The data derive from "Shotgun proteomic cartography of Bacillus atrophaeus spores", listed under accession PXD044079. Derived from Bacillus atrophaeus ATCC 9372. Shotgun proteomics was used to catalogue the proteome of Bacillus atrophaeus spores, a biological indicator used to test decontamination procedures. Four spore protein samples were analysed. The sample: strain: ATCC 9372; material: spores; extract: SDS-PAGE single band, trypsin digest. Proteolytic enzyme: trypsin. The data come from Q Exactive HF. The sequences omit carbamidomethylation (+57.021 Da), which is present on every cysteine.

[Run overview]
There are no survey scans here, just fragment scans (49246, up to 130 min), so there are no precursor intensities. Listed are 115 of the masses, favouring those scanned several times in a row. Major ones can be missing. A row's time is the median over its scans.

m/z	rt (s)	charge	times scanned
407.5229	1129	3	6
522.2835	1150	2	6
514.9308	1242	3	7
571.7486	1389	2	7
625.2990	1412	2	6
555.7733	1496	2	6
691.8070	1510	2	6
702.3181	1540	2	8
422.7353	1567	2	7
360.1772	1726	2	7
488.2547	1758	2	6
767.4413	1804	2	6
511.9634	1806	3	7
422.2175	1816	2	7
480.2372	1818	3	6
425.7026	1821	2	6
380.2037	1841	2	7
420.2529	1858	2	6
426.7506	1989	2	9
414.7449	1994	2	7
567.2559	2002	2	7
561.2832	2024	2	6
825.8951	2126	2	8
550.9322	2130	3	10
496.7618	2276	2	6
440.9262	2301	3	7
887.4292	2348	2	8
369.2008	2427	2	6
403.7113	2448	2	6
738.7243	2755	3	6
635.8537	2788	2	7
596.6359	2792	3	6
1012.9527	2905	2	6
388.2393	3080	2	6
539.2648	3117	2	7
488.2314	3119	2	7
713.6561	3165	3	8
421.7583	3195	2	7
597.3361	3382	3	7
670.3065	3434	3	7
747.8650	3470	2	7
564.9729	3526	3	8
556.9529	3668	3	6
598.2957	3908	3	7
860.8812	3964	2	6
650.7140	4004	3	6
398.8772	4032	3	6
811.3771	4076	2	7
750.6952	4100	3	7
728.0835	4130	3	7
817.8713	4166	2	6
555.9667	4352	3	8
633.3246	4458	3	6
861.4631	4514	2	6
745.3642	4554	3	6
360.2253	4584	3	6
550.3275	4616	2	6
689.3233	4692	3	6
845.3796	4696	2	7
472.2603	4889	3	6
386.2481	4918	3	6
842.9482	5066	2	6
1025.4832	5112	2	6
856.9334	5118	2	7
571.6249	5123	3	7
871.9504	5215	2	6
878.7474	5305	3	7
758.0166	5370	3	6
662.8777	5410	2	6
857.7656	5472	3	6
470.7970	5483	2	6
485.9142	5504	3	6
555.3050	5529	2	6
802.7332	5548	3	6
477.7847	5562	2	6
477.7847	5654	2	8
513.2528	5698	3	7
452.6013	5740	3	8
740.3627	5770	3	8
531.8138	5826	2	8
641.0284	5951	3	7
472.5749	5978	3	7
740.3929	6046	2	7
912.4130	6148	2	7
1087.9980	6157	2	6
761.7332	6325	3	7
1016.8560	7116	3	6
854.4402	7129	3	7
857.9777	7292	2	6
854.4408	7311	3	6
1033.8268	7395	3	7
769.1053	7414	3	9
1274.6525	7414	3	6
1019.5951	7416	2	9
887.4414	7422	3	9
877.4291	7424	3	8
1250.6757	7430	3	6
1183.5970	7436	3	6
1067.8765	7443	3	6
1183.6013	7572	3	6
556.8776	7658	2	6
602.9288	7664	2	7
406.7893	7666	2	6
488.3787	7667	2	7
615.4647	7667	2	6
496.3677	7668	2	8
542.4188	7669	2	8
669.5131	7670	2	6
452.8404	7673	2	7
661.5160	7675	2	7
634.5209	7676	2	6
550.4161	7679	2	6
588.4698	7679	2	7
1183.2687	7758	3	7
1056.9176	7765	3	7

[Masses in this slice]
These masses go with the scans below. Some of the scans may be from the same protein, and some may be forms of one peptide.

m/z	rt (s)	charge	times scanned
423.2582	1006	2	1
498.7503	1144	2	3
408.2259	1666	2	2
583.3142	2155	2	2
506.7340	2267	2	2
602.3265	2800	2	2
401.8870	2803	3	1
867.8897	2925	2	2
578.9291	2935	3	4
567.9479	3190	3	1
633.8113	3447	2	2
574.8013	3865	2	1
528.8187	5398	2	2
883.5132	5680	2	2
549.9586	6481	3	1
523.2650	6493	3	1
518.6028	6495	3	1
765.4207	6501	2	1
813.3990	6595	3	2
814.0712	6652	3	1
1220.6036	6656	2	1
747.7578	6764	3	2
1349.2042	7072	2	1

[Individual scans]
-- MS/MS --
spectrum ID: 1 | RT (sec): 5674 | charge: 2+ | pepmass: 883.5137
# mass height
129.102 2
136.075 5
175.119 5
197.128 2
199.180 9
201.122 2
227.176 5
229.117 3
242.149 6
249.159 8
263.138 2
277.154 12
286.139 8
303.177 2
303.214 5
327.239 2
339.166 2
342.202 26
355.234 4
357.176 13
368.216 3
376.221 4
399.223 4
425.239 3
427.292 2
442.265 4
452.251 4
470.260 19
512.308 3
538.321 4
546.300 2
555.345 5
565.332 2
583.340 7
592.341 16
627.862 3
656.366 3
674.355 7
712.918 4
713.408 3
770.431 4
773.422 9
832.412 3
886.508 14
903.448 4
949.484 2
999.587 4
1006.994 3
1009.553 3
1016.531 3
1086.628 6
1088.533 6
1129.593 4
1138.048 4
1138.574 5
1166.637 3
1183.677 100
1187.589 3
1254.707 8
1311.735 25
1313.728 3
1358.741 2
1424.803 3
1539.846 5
Interpretation: LLDLGAPSIIVQNEKR
Probability correct: 99%
Fragment assignments: 175.12 (y1) | 303.21 (y2) | 546.30 (y4) | 674.36 (y5) | 773.42 (y6) | 886.51 (y7) | 999.59 (y8) | 1086.63 (y9) | 1183.68 (y10) | 592.34 (y10 2+) | 1254.71 (y11) | 627.86 (y11 2+) | 1311.74 (y12) | 656.37 (y12 2+) | 1424.80 (y13) | 712.92 (y13 2+) | 1539.85 (y14) | 770.43 (y14 2+) | 227.18 (b2) | 342.20 (b3) | 512.31 (b5) | 583.34 (b6) | 1166.64 (y10-NH3) | 565.33 (b6-H2O) | 199.18 (a2) | 555.35 (a6) | 201.12 (internal SI) | 229.12 (internal LD) | 242.15 (internal LGA) | 286.14 (internal DLG) | 357.18 (internal DLGA) | 399.22 (internal LDLG)
Likely interfering peptide: IYVVYDSEGEHTKLLAESIAEGAR, 3+, precursor 884.12. Ions: 277.15 (b2) | 303.18 (y3) | 376.22 (b3) | 832.41 (y8) | 903.45 (y9) | 1016.53 (y10)

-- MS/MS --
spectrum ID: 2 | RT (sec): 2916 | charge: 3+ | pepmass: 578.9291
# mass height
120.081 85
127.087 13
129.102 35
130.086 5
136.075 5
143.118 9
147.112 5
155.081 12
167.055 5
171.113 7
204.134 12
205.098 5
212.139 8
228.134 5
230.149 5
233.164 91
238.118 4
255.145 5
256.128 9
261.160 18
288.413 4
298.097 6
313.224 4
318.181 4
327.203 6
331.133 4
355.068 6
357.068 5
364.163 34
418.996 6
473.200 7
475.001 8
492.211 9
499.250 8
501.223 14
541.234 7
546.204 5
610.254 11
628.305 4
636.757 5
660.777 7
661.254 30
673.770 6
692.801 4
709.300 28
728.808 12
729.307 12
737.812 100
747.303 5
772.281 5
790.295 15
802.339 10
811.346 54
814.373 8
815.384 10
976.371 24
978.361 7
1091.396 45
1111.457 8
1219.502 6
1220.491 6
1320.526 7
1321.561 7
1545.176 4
Interpretation: IFGPTKDWECHCGK
Probability correct: 99%
Fragment assignments: 147.11 (y1) | 204.13 (y2) | 364.16 (y3) | 501.22 (y4) | 661.25 (y5) | 331.13 (y5 2+) | 790.30 (y6) | 976.37 (y7) | 1091.40 (y8) | 546.20 (y8 2+) | 1219.50 (y9) | 610.25 (y9 2+) | 1320.53 (y10) | 660.78 (y10 2+) | 709.30 (y11 2+) | 473.20 (y11 3+) | 737.81 (y12 2+) | 492.21 (y12 3+) | 811.35 (y13 2+) | 541.23 (y13 3+) | 261.16 (b2) | 318.18 (b3) | 129.10 (y1-H2O) | 130.09 (y1-NH3) | 772.28 (y6-H2O) | 728.81 (y12-H2O 2+) | 729.31 (y12-NH3 2+) | 802.34 (y13-H2O 2+) | 233.16 (a2) | 127.09 (internal GP-CO) | 155.08 (internal GP) | 205.10 (internal FG) | 212.14 (internal TK-H2O) | 230.15 (internal TK) | 238.12 (internal GPT-H2O) | 256.13 (internal GPT) | 298.10 (internal CH) | 327.20 (internal PTK) | 628.31 (internal PTKDW) | 120.08 (immonium F)

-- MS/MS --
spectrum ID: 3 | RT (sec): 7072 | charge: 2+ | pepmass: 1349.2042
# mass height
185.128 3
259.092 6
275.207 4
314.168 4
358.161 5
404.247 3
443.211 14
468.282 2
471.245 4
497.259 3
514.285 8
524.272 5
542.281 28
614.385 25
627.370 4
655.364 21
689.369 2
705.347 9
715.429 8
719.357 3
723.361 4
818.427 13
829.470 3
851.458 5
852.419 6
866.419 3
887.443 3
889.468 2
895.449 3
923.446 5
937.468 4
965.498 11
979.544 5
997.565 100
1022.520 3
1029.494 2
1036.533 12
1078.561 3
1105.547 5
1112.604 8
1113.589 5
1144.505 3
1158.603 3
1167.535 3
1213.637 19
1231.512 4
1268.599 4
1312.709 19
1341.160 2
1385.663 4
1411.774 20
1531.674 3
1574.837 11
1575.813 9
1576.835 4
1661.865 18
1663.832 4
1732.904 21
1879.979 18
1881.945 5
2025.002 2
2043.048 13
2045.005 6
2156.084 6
Interpretation: ALEEVIYFASYVVTDPANTPLEKK
Probability correct: 99%
Fragment assignments: 275.21 (y2) | 404.25 (y3) | 614.39 (y5) | 715.43 (y6) | 829.47 (y7) | 997.57 (y9) | 1112.60 (y10) | 1213.64 (y11) | 1312.71 (y12) | 1411.77 (y13) | 1574.84 (y14) | 1661.87 (y15) | 1732.90 (y16) | 1879.98 (y17) | 2043.05 (y18) | 1078.56 (y19 2+) | 185.13 (b2) | 314.17 (b3) | 443.21 (b4) | 542.28 (b5) | 655.36 (b6) | 818.43 (b7) | 965.50 (b8) | 1036.53 (b9) | 979.54 (y9-H2O) | 2025.00 (y18-H2O) | 524.27 (b5-H2O) | 1105.55 (b10-H2O) | 1268.60 (b11-H2O) | 514.29 (a5) | 627.37 (a6) | 259.09 (internal EE) | 358.16 (internal EEV) | 468.28 (internal PLEK) | 471.25 (internal LEEV)

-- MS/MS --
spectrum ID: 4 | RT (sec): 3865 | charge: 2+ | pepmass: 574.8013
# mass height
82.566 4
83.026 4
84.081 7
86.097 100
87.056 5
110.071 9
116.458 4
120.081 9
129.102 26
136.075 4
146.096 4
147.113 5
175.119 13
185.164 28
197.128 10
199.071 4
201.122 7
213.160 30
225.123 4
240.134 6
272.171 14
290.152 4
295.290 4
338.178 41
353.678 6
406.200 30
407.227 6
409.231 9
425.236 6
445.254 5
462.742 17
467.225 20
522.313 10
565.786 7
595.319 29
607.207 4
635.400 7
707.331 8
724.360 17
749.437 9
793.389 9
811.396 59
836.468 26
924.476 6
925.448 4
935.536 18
Interpretation: (pyro)-QLLSEKEYR
Probability correct: 99%
Fragment assignments: 175.12 (y1) | 338.18 (y2) | 467.23 (y3) | 595.32 (y4) | 724.36 (y5) | 811.40 (y6) | 406.20 (y6 2+) | 924.48 (y7) | 462.74 (y7 2+) | 225.12 (b2) | 425.24 (b4) | 707.33 (y5-NH3) | 353.68 (y5-H2O 2+) | 793.39 (y6-H2O) | 407.23 (b4-H2O) | 197.13 (a2) | 201.12 (internal LS) | 84.08 (immonium K-NH3) | 86.10 (immonium L/I) | 136.08 (immonium Y)
Likely interfering peptide: VLVSNILHPR, 2+, precursor 574.35. Ions: 213.16 (b2) | 272.17 (y2) | 409.23 (y3) | 522.31 (y4) | 635.40 (y5) | 749.44 (y6) | 836.47 (y7) | 935.54 (y8)

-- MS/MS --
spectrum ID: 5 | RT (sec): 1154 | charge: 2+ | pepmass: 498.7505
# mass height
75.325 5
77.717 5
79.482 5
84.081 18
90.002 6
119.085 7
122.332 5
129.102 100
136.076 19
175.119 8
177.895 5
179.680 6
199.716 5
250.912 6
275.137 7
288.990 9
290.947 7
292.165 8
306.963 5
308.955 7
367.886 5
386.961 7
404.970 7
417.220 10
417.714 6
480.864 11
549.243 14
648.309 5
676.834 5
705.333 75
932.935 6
Interpretation: YKGVVCDR
Probability correct: 99%
Fragment assignments: 175.12 (y1) | 549.24 (y4) | 648.31 (y5) | 705.33 (y6) | 417.22 (y7 2+) | 292.17 (b2) | 275.14 (b2-NH3) | 84.08 (immonium K-NH3) | 136.08 (immonium Y)

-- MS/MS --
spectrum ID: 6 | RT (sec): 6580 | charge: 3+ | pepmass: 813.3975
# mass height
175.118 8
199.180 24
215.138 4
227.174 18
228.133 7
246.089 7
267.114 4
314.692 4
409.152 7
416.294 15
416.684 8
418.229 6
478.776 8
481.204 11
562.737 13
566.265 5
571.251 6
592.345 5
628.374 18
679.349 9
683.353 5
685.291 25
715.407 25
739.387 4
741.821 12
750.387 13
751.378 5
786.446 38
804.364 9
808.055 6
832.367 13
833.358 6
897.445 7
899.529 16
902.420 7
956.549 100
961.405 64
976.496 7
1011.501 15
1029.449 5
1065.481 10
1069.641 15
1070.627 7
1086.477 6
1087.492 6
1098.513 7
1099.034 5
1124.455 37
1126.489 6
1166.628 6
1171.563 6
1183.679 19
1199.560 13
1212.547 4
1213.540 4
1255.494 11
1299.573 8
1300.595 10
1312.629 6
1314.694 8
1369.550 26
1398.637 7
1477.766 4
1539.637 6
Interpretation: M(ox)LD(-h2o)VNNFEYMNIGLASPDKIR
Probability correct: 80%
Alternatives: something unlisted 20%
Fragment assignments: 175.12 (y1) | 416.29 (y3) | 628.37 (y5) | 314.69 (y5 2+) | 715.41 (y6) | 786.45 (y7) | 899.53 (y8) | 956.55 (y9) | 478.78 (y9 2+) | 1069.64 (y10) | 1183.68 (y11) | 592.35 (y11 2+) | 1314.69 (y12) | 1477.77 (y13) | 739.39 (y13 2+) | 571.25 (b5) | 685.29 (b6) | 832.37 (b7) | 961.41 (b8) | 1124.46 (b9) | 1255.49 (b10) | 1369.55 (b11) | 1539.64 (b13) | 804.36 (a7) | 228.13 (internal NI) | 246.09 (internal MN) | 409.15 (internal YMN)

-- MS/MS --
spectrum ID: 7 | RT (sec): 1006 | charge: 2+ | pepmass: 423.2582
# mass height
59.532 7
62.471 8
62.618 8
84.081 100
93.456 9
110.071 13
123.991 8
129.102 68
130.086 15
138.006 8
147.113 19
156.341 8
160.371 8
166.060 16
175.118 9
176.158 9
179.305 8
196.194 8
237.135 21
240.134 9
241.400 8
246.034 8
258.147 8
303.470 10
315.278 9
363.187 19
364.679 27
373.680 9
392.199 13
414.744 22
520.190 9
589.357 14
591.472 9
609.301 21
Interpretation: KQLLSEK
Probability correct: 90%
Fragment assignments: 147.11 (y1) | 363.19 (y3) | 589.36 (y5) | 129.10 (y1-H2O) | 130.09 (y1-NH3) | 258.15 (y2-H2O) | 240.13 (b2-NH3) | 414.74 (precursor-NH3 2+) | 84.08 (immonium K-NH3)

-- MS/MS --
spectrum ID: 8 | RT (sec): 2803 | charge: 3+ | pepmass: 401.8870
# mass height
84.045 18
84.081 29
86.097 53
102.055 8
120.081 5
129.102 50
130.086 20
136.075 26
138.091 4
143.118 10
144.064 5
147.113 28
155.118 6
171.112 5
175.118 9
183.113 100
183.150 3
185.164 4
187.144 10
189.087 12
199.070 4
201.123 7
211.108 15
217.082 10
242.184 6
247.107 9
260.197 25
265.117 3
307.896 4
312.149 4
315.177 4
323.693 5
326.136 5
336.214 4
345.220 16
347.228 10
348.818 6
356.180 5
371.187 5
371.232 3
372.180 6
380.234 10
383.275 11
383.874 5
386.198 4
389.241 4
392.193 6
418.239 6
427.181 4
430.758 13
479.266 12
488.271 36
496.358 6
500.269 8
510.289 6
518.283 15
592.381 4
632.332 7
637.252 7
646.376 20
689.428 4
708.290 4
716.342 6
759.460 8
Interpretation: EVDTLKEELK
Probability correct: 99%
Fragment assignments: 147.11 (y1) | 260.20 (y2) | 389.24 (y3) | 518.28 (y4) | 646.38 (y5) | 323.69 (y5 2+) | 759.46 (y6) | 380.23 (y6 2+) | 430.76 (y7 2+) | 488.27 (y8 2+) | 129.10 (y1-H2O) | 130.09 (y1-NH3) | 242.18 (y2-H2O) | 371.23 (y3-H2O) | 500.27 (y4-H2O) | 315.18 (y5-NH3 2+) | 479.27 (y8-H2O 2+) | 211.11 (b2-H2O) | 326.14 (b3-H2O) | 427.18 (b4-H2O) | 102.06 (a1) | 201.12 (a2) | 84.05 (immonium E-H2O) | 84.08 (immonium K-NH3) | 86.10 (immonium L/I)

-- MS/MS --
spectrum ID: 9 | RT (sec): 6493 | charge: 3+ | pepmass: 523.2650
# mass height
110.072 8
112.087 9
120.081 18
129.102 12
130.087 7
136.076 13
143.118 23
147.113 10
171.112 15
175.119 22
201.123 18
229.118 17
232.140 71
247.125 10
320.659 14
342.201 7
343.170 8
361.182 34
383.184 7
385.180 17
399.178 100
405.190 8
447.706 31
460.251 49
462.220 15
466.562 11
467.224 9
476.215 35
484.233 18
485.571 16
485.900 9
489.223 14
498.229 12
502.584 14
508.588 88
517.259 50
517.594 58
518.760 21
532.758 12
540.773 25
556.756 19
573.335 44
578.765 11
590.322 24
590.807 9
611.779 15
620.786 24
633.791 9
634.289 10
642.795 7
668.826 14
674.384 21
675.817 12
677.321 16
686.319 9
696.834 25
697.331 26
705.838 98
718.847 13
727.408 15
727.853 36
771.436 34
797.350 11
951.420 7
Interpretation: LGIQAFEPTLVEGR with a calcium ion in place of two protons (+37.947 Da) (unlocalised)
Probability correct: 90%
Fragment assignments: 175.12 (y1) | 232.14 (y2) | 361.18 (y3) | 460.25 (y4) | 573.34 (y5) | 674.38 (y6) | 771.44 (y7) | 578.77 (y10 2+) | 642.80 (y11 2+) | 466.56 (y12 3+) | 727.85 (y13 2+) | 485.57 (y13 3+) | 171.11 (b2) | 797.35 (b7) | 343.17 (y3-H2O) | 633.79 (y11-H2O 2+) | 634.29 (y11-NH3 2+) | 718.85 (y13-H2O 2+) | 143.12 (a2) | 517.26 (precursor-H2O 3+) | 517.59 (precursor-NH3 3+) | 342.20 (internal LVE) | 112.09 (immonium R-NH3) | 120.08 (immonium F)

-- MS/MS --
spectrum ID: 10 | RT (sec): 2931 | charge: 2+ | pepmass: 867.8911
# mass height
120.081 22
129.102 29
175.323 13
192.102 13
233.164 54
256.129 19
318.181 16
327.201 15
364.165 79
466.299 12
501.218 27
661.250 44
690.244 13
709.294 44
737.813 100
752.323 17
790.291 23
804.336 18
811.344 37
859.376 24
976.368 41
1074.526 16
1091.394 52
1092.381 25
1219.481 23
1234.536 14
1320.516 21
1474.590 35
Same neutral mass as scan 2, at another charge and at about the same time. Recurring here: that scan's y6, y7, y8, y9, y10, y11 2+, y12 2+ and y13 2+.
Interpretation: IFGPTKDWECHCGK
Probability correct: 99%
Fragment assignments: 364.17 (y3) | 501.22 (y4) | 661.25 (y5) | 790.29 (y6) | 976.37 (y7) | 1091.39 (y8) | 1219.48 (y9) | 1320.52 (y10) | 709.29 (y11 2+) | 1474.59 (y12) | 737.81 (y12 2+) | 811.34 (y13 2+) | 318.18 (b3) | 1074.53 (b9) | 1234.54 (b10) | 129.10 (y1-H2O) | 233.16 (a2) | 859.38 (precursor-NH3 2+) | 256.13 (internal GPT) | 327.20 (internal PTK) | 120.08 (immonium F)

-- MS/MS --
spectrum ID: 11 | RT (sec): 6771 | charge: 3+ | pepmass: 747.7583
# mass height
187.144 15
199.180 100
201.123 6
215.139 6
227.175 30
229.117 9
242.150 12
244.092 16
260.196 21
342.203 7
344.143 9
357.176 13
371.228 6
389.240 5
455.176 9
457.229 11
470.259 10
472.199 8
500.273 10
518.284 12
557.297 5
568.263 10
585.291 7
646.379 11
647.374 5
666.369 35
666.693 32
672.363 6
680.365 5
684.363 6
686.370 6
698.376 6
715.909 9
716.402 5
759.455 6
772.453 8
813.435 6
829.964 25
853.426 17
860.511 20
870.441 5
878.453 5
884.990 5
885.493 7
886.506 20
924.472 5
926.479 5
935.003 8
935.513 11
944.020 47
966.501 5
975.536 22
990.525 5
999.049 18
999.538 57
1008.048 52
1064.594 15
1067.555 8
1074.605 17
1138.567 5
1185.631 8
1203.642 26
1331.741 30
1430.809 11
Relative to scan 8, the neutral mass is about 1037.61 Da heavier. Recurring here: scan 8's y2, y3, y4, y5 and y6.
Interpretation: LLQDIDLVKEVDTLKEELK
Probability correct: 99%
Fragment assignments: 260.20 (y2) | 389.24 (y3) | 518.28 (y4) | 646.38 (y5) | 759.46 (y6) | 860.51 (y7) | 975.54 (y8) | 1074.61 (y9) | 1203.64 (y10) | 1331.74 (y11) | 666.37 (y11 2+) | 1430.81 (y12) | 715.91 (y12 2+) | 772.45 (y13 2+) | 829.96 (y14 2+) | 886.51 (y15 2+) | 944.02 (y16 2+) | 1008.05 (y17 2+) | 1064.59 (y18 2+) | 227.18 (b2) | 470.26 (b4) | 698.38 (b6) | 371.23 (y3-H2O) | 500.27 (y4-H2O) | 1185.63 (y10-H2O) | 935.00 (y16-H2O 2+) | 935.51 (y16-NH3 2+) | 999.05 (y17-H2O 2+) | 999.54 (y17-NH3 2+) | 680.37 (b6-H2O) | 199.18 (a2) | 187.14 (internal TL-CO) | 201.12 (internal DI-CO) | 215.14 (internal TL) | 229.12 (internal DI) | 242.15 (internal LQ) | 244.09 (internal QD) | 342.20 (internal IDL) | 344.14 (internal DID) | 357.18 (internal LQD) | 457.23 (internal DIDL)

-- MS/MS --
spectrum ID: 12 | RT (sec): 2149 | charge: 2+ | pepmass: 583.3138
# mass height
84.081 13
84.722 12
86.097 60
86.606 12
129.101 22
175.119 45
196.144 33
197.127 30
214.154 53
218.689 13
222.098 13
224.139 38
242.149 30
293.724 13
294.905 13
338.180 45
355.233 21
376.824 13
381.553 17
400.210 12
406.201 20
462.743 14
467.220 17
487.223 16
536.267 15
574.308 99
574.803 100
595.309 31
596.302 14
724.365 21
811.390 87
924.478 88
Relative to scan 4, this peptide measures about 17.03 Da heavier. The peaks in common include scan 4's y2, y3, y4, y5, y6, y6 2+, y7 and y7 2+. Shifted by that mass: scan 4's b2 to 242.15.
Interpretation: QLLSEKEYR
Probability correct: 99%
Fragment assignments: 175.12 (y1) | 338.18 (y2) | 467.22 (y3) | 595.31 (y4) | 724.37 (y5) | 811.39 (y6) | 406.20 (y6 2+) | 924.48 (y7) | 462.74 (y7 2+) | 242.15 (b2) | 355.23 (b3) | 224.14 (b2-H2O) | 214.15 (a2) | 574.31 (precursor-H2O 2+) | 574.80 (precursor-NH3 2+) | 84.08 (immonium K-NH3) | 86.10 (immonium L/I)

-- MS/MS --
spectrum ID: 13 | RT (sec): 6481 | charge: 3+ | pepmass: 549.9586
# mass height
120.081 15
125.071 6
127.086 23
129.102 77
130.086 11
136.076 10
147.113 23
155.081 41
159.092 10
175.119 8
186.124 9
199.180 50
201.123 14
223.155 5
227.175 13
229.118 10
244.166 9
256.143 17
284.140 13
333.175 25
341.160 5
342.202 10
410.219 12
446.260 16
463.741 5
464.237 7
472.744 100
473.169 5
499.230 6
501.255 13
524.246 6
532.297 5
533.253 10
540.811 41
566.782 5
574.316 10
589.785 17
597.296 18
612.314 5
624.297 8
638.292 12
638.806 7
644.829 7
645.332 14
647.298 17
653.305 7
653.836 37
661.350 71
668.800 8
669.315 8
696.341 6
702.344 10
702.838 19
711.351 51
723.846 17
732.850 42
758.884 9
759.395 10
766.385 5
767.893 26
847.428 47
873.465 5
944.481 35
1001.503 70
Interpretation: LLDLGAPSIIVQNEK + a calcium ion in place of two protons (+37.947 Da) (site open)
Probability correct: 25%
Alternatives: something unlisted 75%
Fragment assignments: 147.11 (y1) | 597.30 (y11 2+) | 653.84 (y12 2+) | 711.35 (y13 2+) | 767.89 (y14 2+) | 227.18 (b2) | 342.20 (b3) | 129.10 (y1-H2O) | 130.09 (y1-NH3) | 644.83 (y12-H2O 2+) | 702.34 (y13-H2O 2+) | 702.84 (y13-NH3 2+) | 758.88 (y14-H2O 2+) | 199.18 (a2)

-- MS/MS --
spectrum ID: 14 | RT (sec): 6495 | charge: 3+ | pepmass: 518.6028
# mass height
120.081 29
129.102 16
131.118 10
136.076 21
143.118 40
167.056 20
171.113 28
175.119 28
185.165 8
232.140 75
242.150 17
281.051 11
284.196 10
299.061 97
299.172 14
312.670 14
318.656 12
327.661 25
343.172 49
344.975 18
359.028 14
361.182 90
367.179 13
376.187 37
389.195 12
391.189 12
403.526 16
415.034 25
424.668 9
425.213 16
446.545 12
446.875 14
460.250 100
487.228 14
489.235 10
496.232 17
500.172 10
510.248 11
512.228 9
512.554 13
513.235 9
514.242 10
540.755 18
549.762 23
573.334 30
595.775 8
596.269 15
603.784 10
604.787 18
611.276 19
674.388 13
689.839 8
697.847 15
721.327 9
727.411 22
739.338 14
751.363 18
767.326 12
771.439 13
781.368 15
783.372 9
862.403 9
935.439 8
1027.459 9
Relative to scan 9, the neutral mass is about 13.99 Da lighter. Shared peaks include scan 9's b2, y1, y2, y3, y4, y5, y6 and y7.
Interpretation: LGIQAFEPTLVEGR plus an aluminium ion in place of three protons (+23.958 Da), site not determined
Probability correct: 90%
Fragment assignments: 175.12 (y1) | 232.14 (y2) | 361.18 (y3) | 460.25 (y4) | 573.33 (y5) | 674.39 (y6) | 771.44 (y7) | 171.11 (b2) | 284.20 (b3) | 343.17 (y3-H2O) | 862.40 (b8-H2O) | 143.12 (a2) | 299.17 (internal GIQ) | 500.17 (internal QAFE(al)) | 120.08 (immonium F)

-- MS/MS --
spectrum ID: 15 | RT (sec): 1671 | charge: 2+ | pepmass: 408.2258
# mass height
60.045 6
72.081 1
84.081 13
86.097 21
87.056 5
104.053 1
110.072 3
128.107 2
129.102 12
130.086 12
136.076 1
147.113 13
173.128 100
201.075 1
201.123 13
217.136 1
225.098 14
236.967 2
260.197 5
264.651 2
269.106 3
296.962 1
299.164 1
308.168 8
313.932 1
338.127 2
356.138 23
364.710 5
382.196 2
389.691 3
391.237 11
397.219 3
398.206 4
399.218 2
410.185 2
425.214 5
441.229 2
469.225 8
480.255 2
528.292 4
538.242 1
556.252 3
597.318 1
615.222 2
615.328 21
Interpretation: SLSHMLK
Probability correct: 99%
Fragment assignments: 147.11 (y1) | 260.20 (y2) | 391.24 (y3) | 528.29 (y4) | 264.65 (y4 2+) | 615.33 (y5) | 308.17 (y5 2+) | 364.71 (y6 2+) | 201.12 (b2) | 425.21 (b4) | 556.25 (b5) | 129.10 (y1-H2O) | 130.09 (y1-NH3) | 597.32 (y5-H2O) | 299.16 (y5-H2O 2+) | 538.24 (b5-H2O) | 60.05 (a1) | 173.13 (a2) | 397.22 (a4) | 399.22 (precursor-H2O 2+) | 225.10 (internal SH) | 269.11 (internal HM) | 338.13 (internal SHM-H2O) | 356.14 (internal SHM) | 469.23 (internal LSHM) | 84.08 (immonium K-NH3) | 86.10 (immonium L/I) | 104.05 (immonium M) | 110.07 (immonium H)

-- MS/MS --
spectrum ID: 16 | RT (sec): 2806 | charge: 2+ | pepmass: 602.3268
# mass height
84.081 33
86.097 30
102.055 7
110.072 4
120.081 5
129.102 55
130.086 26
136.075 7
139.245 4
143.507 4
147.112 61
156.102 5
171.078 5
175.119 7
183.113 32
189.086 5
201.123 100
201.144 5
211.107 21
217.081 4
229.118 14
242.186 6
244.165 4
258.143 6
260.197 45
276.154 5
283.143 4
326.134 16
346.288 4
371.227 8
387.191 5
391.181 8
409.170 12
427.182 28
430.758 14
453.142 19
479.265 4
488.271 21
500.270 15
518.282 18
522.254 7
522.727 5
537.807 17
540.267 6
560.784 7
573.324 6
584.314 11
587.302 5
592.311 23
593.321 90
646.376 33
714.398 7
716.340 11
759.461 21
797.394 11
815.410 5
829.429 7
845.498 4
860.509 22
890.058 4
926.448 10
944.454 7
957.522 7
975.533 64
The same neutral mass as scan 8, at another charge and at about the same time. Recurring here: that scan's y1, y2, y4, y5, y6, y7 2+ and y8 2+.
Interpretation: EVDTLKEELK
Probability correct: 99%
Fragment assignments: 147.11 (y1) | 260.20 (y2) | 518.28 (y4) | 646.38 (y5) | 759.46 (y6) | 860.51 (y7) | 430.76 (y7 2+) | 975.53 (y8) | 488.27 (y8 2+) | 537.81 (y9 2+) | 229.12 (b2) | 815.41 (b7) | 944.45 (b8) | 129.10 (y1-H2O) | 130.09 (y1-NH3) | 242.19 (y2-H2O) | 371.23 (y3-H2O) | 500.27 (y4-H2O) | 957.52 (y8-H2O) | 479.27 (y8-H2O 2+) | 211.11 (b2-H2O) | 326.13 (b3-H2O) | 427.18 (b4-H2O) | 540.27 (b5-H2O) | 926.45 (b8-H2O) | 102.06 (a1) | 201.12 (a2) | 593.32 (precursor-H2O 2+) | 189.09 (internal DT-CO) | 217.08 (internal DT) | 258.14 (internal KE) | 84.08 (immonium K-NH3) | 86.10 (immonium L/I)

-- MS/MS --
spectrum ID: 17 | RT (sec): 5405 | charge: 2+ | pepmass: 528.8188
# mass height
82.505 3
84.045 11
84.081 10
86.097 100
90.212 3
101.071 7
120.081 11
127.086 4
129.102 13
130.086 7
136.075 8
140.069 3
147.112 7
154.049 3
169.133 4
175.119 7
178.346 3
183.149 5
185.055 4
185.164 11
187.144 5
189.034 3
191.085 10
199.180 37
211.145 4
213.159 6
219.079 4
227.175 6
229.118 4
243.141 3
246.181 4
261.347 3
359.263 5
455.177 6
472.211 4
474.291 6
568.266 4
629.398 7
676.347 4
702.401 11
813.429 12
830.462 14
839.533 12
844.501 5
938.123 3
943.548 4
Compared with scan 11, this peptide measures about 1184.63 Da lighter. Recurring here: scan 11's b2. Moved by the same mass: that scan's y11 to 147.11 (y1 here), y12 to 246.18 (y2 here).
Interpretation: LLQDIDLVK
Probability correct: 99%
Fragment assignments: 147.11 (y1) | 246.18 (y2) | 359.26 (y3) | 474.29 (y4) | 702.40 (y6) | 830.46 (y7) | 943.55 (y8) | 227.18 (b2) | 129.10 (y1-H2O) | 130.09 (y1-NH3) | 813.43 (y7-NH3) | 199.18 (a2) | 185.16 (internal LV-CO) | 213.16 (internal LV) | 229.12 (internal DI) | 84.05 (immonium Q-NH3) | 84.08 (immonium K-NH3) | 86.10 (immonium L/I) | 101.07 (immonium Q)

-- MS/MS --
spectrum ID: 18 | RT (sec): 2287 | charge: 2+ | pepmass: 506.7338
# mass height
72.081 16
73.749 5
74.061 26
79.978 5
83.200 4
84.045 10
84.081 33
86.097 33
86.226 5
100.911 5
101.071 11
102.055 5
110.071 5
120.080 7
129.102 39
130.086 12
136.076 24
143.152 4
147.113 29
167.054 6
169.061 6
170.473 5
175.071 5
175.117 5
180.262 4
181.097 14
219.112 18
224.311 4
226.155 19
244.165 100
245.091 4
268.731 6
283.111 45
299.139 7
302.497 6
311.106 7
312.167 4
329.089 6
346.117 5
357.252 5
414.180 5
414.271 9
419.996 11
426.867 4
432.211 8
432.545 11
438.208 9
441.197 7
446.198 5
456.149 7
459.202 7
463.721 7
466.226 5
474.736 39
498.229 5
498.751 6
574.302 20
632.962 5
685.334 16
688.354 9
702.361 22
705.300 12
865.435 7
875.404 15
Interpretation: M(ox)YQCGLPK
Probability correct: 99%
Fragment assignments: 147.11 (y1) | 244.17 (y2) | 357.25 (y3) | 414.27 (y4) | 574.30 (y5) | 702.36 (y6) | 311.11 (b2) | 129.10 (y1-H2O) | 130.09 (y1-NH3) | 226.16 (y2-H2O) | 685.33 (y6-NH3) | 705.30 (b6-CH4SO) | 283.11 (a2) | 474.74 (precursor-CH4SO 2+) | 346.12 (internal QCG) | 459.20 (internal QCGL) | 84.05 (immonium Q-NH3) | 84.08 (immonium K-NH3) | 86.10 (immonium L/I) | 101.07 (immonium Q) | 136.08 (immonium Y)

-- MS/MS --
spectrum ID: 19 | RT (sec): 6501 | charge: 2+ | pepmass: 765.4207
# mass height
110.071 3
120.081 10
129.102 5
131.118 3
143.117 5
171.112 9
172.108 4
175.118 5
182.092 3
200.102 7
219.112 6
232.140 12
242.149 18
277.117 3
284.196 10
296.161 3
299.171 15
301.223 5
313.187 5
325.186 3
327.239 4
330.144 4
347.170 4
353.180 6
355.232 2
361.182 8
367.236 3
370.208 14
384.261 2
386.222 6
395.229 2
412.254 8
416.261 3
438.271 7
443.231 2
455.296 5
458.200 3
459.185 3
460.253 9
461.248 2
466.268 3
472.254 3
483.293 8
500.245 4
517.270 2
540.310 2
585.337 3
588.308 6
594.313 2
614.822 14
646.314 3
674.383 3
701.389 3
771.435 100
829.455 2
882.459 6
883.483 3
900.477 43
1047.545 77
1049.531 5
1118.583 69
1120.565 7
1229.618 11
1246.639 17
Against scan 14, this peptide measures about 23.96 Da lighter. The peaks in common include scan 14's b2, b3, y1, y2, y3, y4, y6 and y7.
Interpretation: LGIQAFEPTLVEGR
Probability correct: 99%
Fragment assignments: 175.12 (y1) | 232.14 (y2) | 361.18 (y3) | 460.25 (y4) | 674.38 (y6) | 771.44 (y7) | 386.22 (y7 2+) | 900.48 (y8) | 1047.55 (y9) | 1118.58 (y10) | 1246.64 (y11) | 171.11 (b2) | 284.20 (b3) | 412.25 (b4) | 483.29 (b5) | 882.46 (y8-H2O) | 1229.62 (y11-NH3) | 614.82 (y11-H2O 2+) | 395.23 (b4-NH3) | 466.27 (b5-NH3) | 143.12 (a2) | 384.26 (a4) | 455.30 (a5) | 172.11 (internal QA-CO) | 200.10 (internal QA) | 219.11 (internal AF) | 242.15 (internal IQ) | 277.12 (internal FE) | 299.17 (internal GIQ) | 313.19 (internal IQA) | 347.17 (internal QAF) | 370.21 (internal GIQA) | 120.08 (immonium F)

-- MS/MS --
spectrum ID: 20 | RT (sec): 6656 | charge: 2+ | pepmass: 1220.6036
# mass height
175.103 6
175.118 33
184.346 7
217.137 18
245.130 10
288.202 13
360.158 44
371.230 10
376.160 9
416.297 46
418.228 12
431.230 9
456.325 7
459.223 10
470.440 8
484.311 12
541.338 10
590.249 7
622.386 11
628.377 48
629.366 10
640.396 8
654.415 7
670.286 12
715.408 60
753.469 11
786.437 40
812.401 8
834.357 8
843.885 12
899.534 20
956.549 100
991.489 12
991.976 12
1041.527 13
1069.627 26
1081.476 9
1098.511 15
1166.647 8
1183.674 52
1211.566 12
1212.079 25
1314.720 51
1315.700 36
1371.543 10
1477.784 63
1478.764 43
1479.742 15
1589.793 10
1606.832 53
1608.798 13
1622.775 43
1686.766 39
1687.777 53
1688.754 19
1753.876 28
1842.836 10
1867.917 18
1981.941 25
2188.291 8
Interpretation: MLDVNNFEYMNIGLASPDKIR
Probability correct: 99%
Fragment assignments: 175.12 (y1) | 288.20 (y2) | 416.30 (y3) | 628.38 (y5) | 715.41 (y6) | 786.44 (y7) | 899.53 (y8) | 956.55 (y9) | 1069.63 (y10) | 1183.67 (y11) | 1314.72 (y12) | 1477.78 (y13) | 1606.83 (y14) | 1753.88 (y15) | 1867.92 (y16) | 1981.94 (y17) | 991.49 (y17 2+) | 245.13 (b2) | 360.16 (b3) | 459.22 (b4) | 1166.65 (y11-NH3) | 1589.79 (y14-NH3) | 670.29 (b6-NH3) | 217.14 (a2) | 431.23 (a4) | 1212.08 (precursor-NH3 2+) | 376.16 (internal NNF)

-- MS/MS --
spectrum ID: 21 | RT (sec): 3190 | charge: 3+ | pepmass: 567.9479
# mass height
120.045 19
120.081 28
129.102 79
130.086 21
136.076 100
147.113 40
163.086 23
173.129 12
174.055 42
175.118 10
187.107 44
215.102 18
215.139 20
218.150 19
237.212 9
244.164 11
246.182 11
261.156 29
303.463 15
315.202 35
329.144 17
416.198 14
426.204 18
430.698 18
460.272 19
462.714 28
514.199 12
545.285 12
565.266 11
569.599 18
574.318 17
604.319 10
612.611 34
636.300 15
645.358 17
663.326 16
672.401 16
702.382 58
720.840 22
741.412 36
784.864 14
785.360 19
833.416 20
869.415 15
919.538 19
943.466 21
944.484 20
Interpretation: YGSKFQASMGAEAINK
Probability correct: 90%
Fragment assignments: 147.11 (y1) | 261.16 (y2) | 574.32 (y5) | 645.36 (y6) | 702.38 (y7) | 833.42 (y8) | 869.42 (b8) | 129.10 (y1-H2O) | 130.09 (y1-NH3) | 426.20 (b8-H2O 2+) | 329.14 (internal GAEA) | 120.08 (immonium F) | 136.08 (immonium Y)

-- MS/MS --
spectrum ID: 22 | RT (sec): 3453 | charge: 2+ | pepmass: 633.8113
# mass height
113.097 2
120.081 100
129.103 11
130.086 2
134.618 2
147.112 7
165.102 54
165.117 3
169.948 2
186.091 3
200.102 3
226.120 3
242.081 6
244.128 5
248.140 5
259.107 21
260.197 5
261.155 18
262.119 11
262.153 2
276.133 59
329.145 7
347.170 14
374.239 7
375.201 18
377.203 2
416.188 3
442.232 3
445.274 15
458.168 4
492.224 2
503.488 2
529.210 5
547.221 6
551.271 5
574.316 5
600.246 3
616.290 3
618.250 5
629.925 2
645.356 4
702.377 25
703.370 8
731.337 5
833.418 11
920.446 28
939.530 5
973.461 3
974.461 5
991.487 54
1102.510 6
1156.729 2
Compared with scan 21, this peptide measures about 435.21 Da lighter. Recurring here: scan 21's y1, y2, y5, y6, y7 and y8.
Interpretation: FQASMGAEAINK
Probability correct: 99%
Fragment assignments: 147.11 (y1) | 261.16 (y2) | 374.24 (y3) | 445.27 (y4) | 574.32 (y5) | 645.36 (y6) | 702.38 (y7) | 833.42 (y8) | 920.45 (y9) | 991.49 (y10) | 276.13 (b2) | 347.17 (b3) | 129.10 (y1-H2O) | 130.09 (y1-NH3) | 244.13 (y2-NH3) | 974.46 (y10-NH3) | 551.27 (y11-H2O 2+) | 259.11 (b2-NH3) | 416.19 (b4-H2O) | 248.14 (a2) | 200.10 (internal QA) | 329.15 (internal GAEA) | 120.08 (immonium F)

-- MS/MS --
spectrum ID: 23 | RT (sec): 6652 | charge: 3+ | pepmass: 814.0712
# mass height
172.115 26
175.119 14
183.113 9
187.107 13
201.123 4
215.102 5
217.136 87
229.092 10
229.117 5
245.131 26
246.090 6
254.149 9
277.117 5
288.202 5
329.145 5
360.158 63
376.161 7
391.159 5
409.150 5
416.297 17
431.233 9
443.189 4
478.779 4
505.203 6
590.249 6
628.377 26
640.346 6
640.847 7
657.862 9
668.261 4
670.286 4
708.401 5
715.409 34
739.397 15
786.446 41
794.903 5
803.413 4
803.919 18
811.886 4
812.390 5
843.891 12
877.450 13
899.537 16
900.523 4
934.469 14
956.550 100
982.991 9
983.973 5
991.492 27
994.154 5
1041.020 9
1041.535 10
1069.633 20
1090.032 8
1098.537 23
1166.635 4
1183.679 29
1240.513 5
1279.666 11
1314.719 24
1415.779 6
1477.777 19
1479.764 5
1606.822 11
The same neutral mass as scan 20, at another charge and at about the same time. Recurring here: that scan's y8, y9, y10, y11, y12, y13, y14 and y17 2+.
Interpretation: MLDVNNFEYMNIGLASPDKIR
Probability correct: 99%
Fragment assignments: 175.12 (y1) | 288.20 (y2) | 416.30 (y3) | 628.38 (y5) | 715.41 (y6) | 786.45 (y7) | 899.54 (y8) | 956.55 (y9) | 478.78 (y9 2+) | 1069.63 (y10) | 1183.68 (y11) | 1314.72 (y12) | 657.86 (y12 2+) | 1477.78 (y13) | 739.40 (y13 2+) | 1606.82 (y14) | 803.92 (y14 2+) | 877.45 (y15 2+) | 934.47 (y16 2+) | 991.49 (y17 2+) | 1041.02 (y18 2+) | 1098.54 (y19 2+) | 245.13 (b2) | 360.16 (b3) | 794.90 (y14-H2O 2+) | 1090.03 (y19-NH3 2+) | 670.29 (b6-NH3) | 217.14 (a2) | 187.11 (internal DV-CO) | 201.12 (internal LD-CO) | 215.10 (internal DV) | 229.09 (internal NN) | 229.12 (internal LD) | 246.09 (internal MN) | 277.12 (internal FE) | 329.15 (internal DVN) | 376.16 (internal NNF) | 391.16 (internal NFE) | 409.15 (internal YMN) | 443.19 (internal DVNN) | 505.20 (internal NNFE)

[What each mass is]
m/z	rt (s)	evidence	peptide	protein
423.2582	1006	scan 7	KQLLSEK	rpoC
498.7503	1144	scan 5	YKGVVCDR	rpoC
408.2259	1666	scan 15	SLSHMLK	rpoC
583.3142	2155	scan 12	QLLSEKEYR	rpoC
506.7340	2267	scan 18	M(ox)YQCGLPK	rpoC
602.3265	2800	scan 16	EVDTLKEELK	rpoC
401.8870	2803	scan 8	EVDTLKEELK	rpoC
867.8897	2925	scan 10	IFGPTKDWECHCGK	rpoC
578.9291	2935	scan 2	IFGPTKDWECHCGK	rpoC
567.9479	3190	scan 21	YGSKFQASMGAEAINK	rpoC
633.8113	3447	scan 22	FQASMGAEAINK	rpoC
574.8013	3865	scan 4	(pyro)-QLLSEKEYR	rpoC
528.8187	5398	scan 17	LLQDIDLVK	rpoC
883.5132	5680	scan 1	LLDLGAPSIIVQNEKR	rpoC
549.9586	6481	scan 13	LLDLGAPSIIVQNEK, carrying a calcium ion in place of two protons (+37.947 Da) at an undetermined site (only a guess)	rpoC, if the peptide is right
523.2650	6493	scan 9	LGIQAFEPTLVEGR plus a calcium ion in place of two protons (+37.947 Da), site not determined	rpoC
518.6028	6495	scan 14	LGIQAFEPTLVEGR, carrying an aluminium ion in place of three protons (+23.958 Da) at an undetermined site	rpoC
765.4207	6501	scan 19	LGIQAFEPTLVEGR	rpoC
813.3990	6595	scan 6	M(ox)LD(-h2o)VNNFEYMNIGLASPDKIR (uncertain)	rpoC, if the peptide is right
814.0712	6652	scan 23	MLDVNNFEYMNIGLASPDKIR	rpoC
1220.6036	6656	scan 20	MLDVNNFEYMNIGLASPDKIR	rpoC
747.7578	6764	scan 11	LLQDIDLVKEVDTLKEELK	rpoC
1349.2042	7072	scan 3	ALEEVIYFASYVVTDPANTPLEKK	rpoC

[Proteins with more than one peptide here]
- Scans 1, 2, 3, 4, 5, 7, 8, 9, 10, 11, 12, 14, 15, 16, 17, 18, 19, 20, 21, 22 and 23: 15 peptides of DNA-directed RNA polymerase subunit beta' (rpoC, A0ABM5M3F4). These scans cover residues 1-21, 51-64, 70-77, 124-156, 162-196, 271-286, 315-321, 352-359 and 421-434 of its 1199 residues. Scans 6 and 13 may belong here too.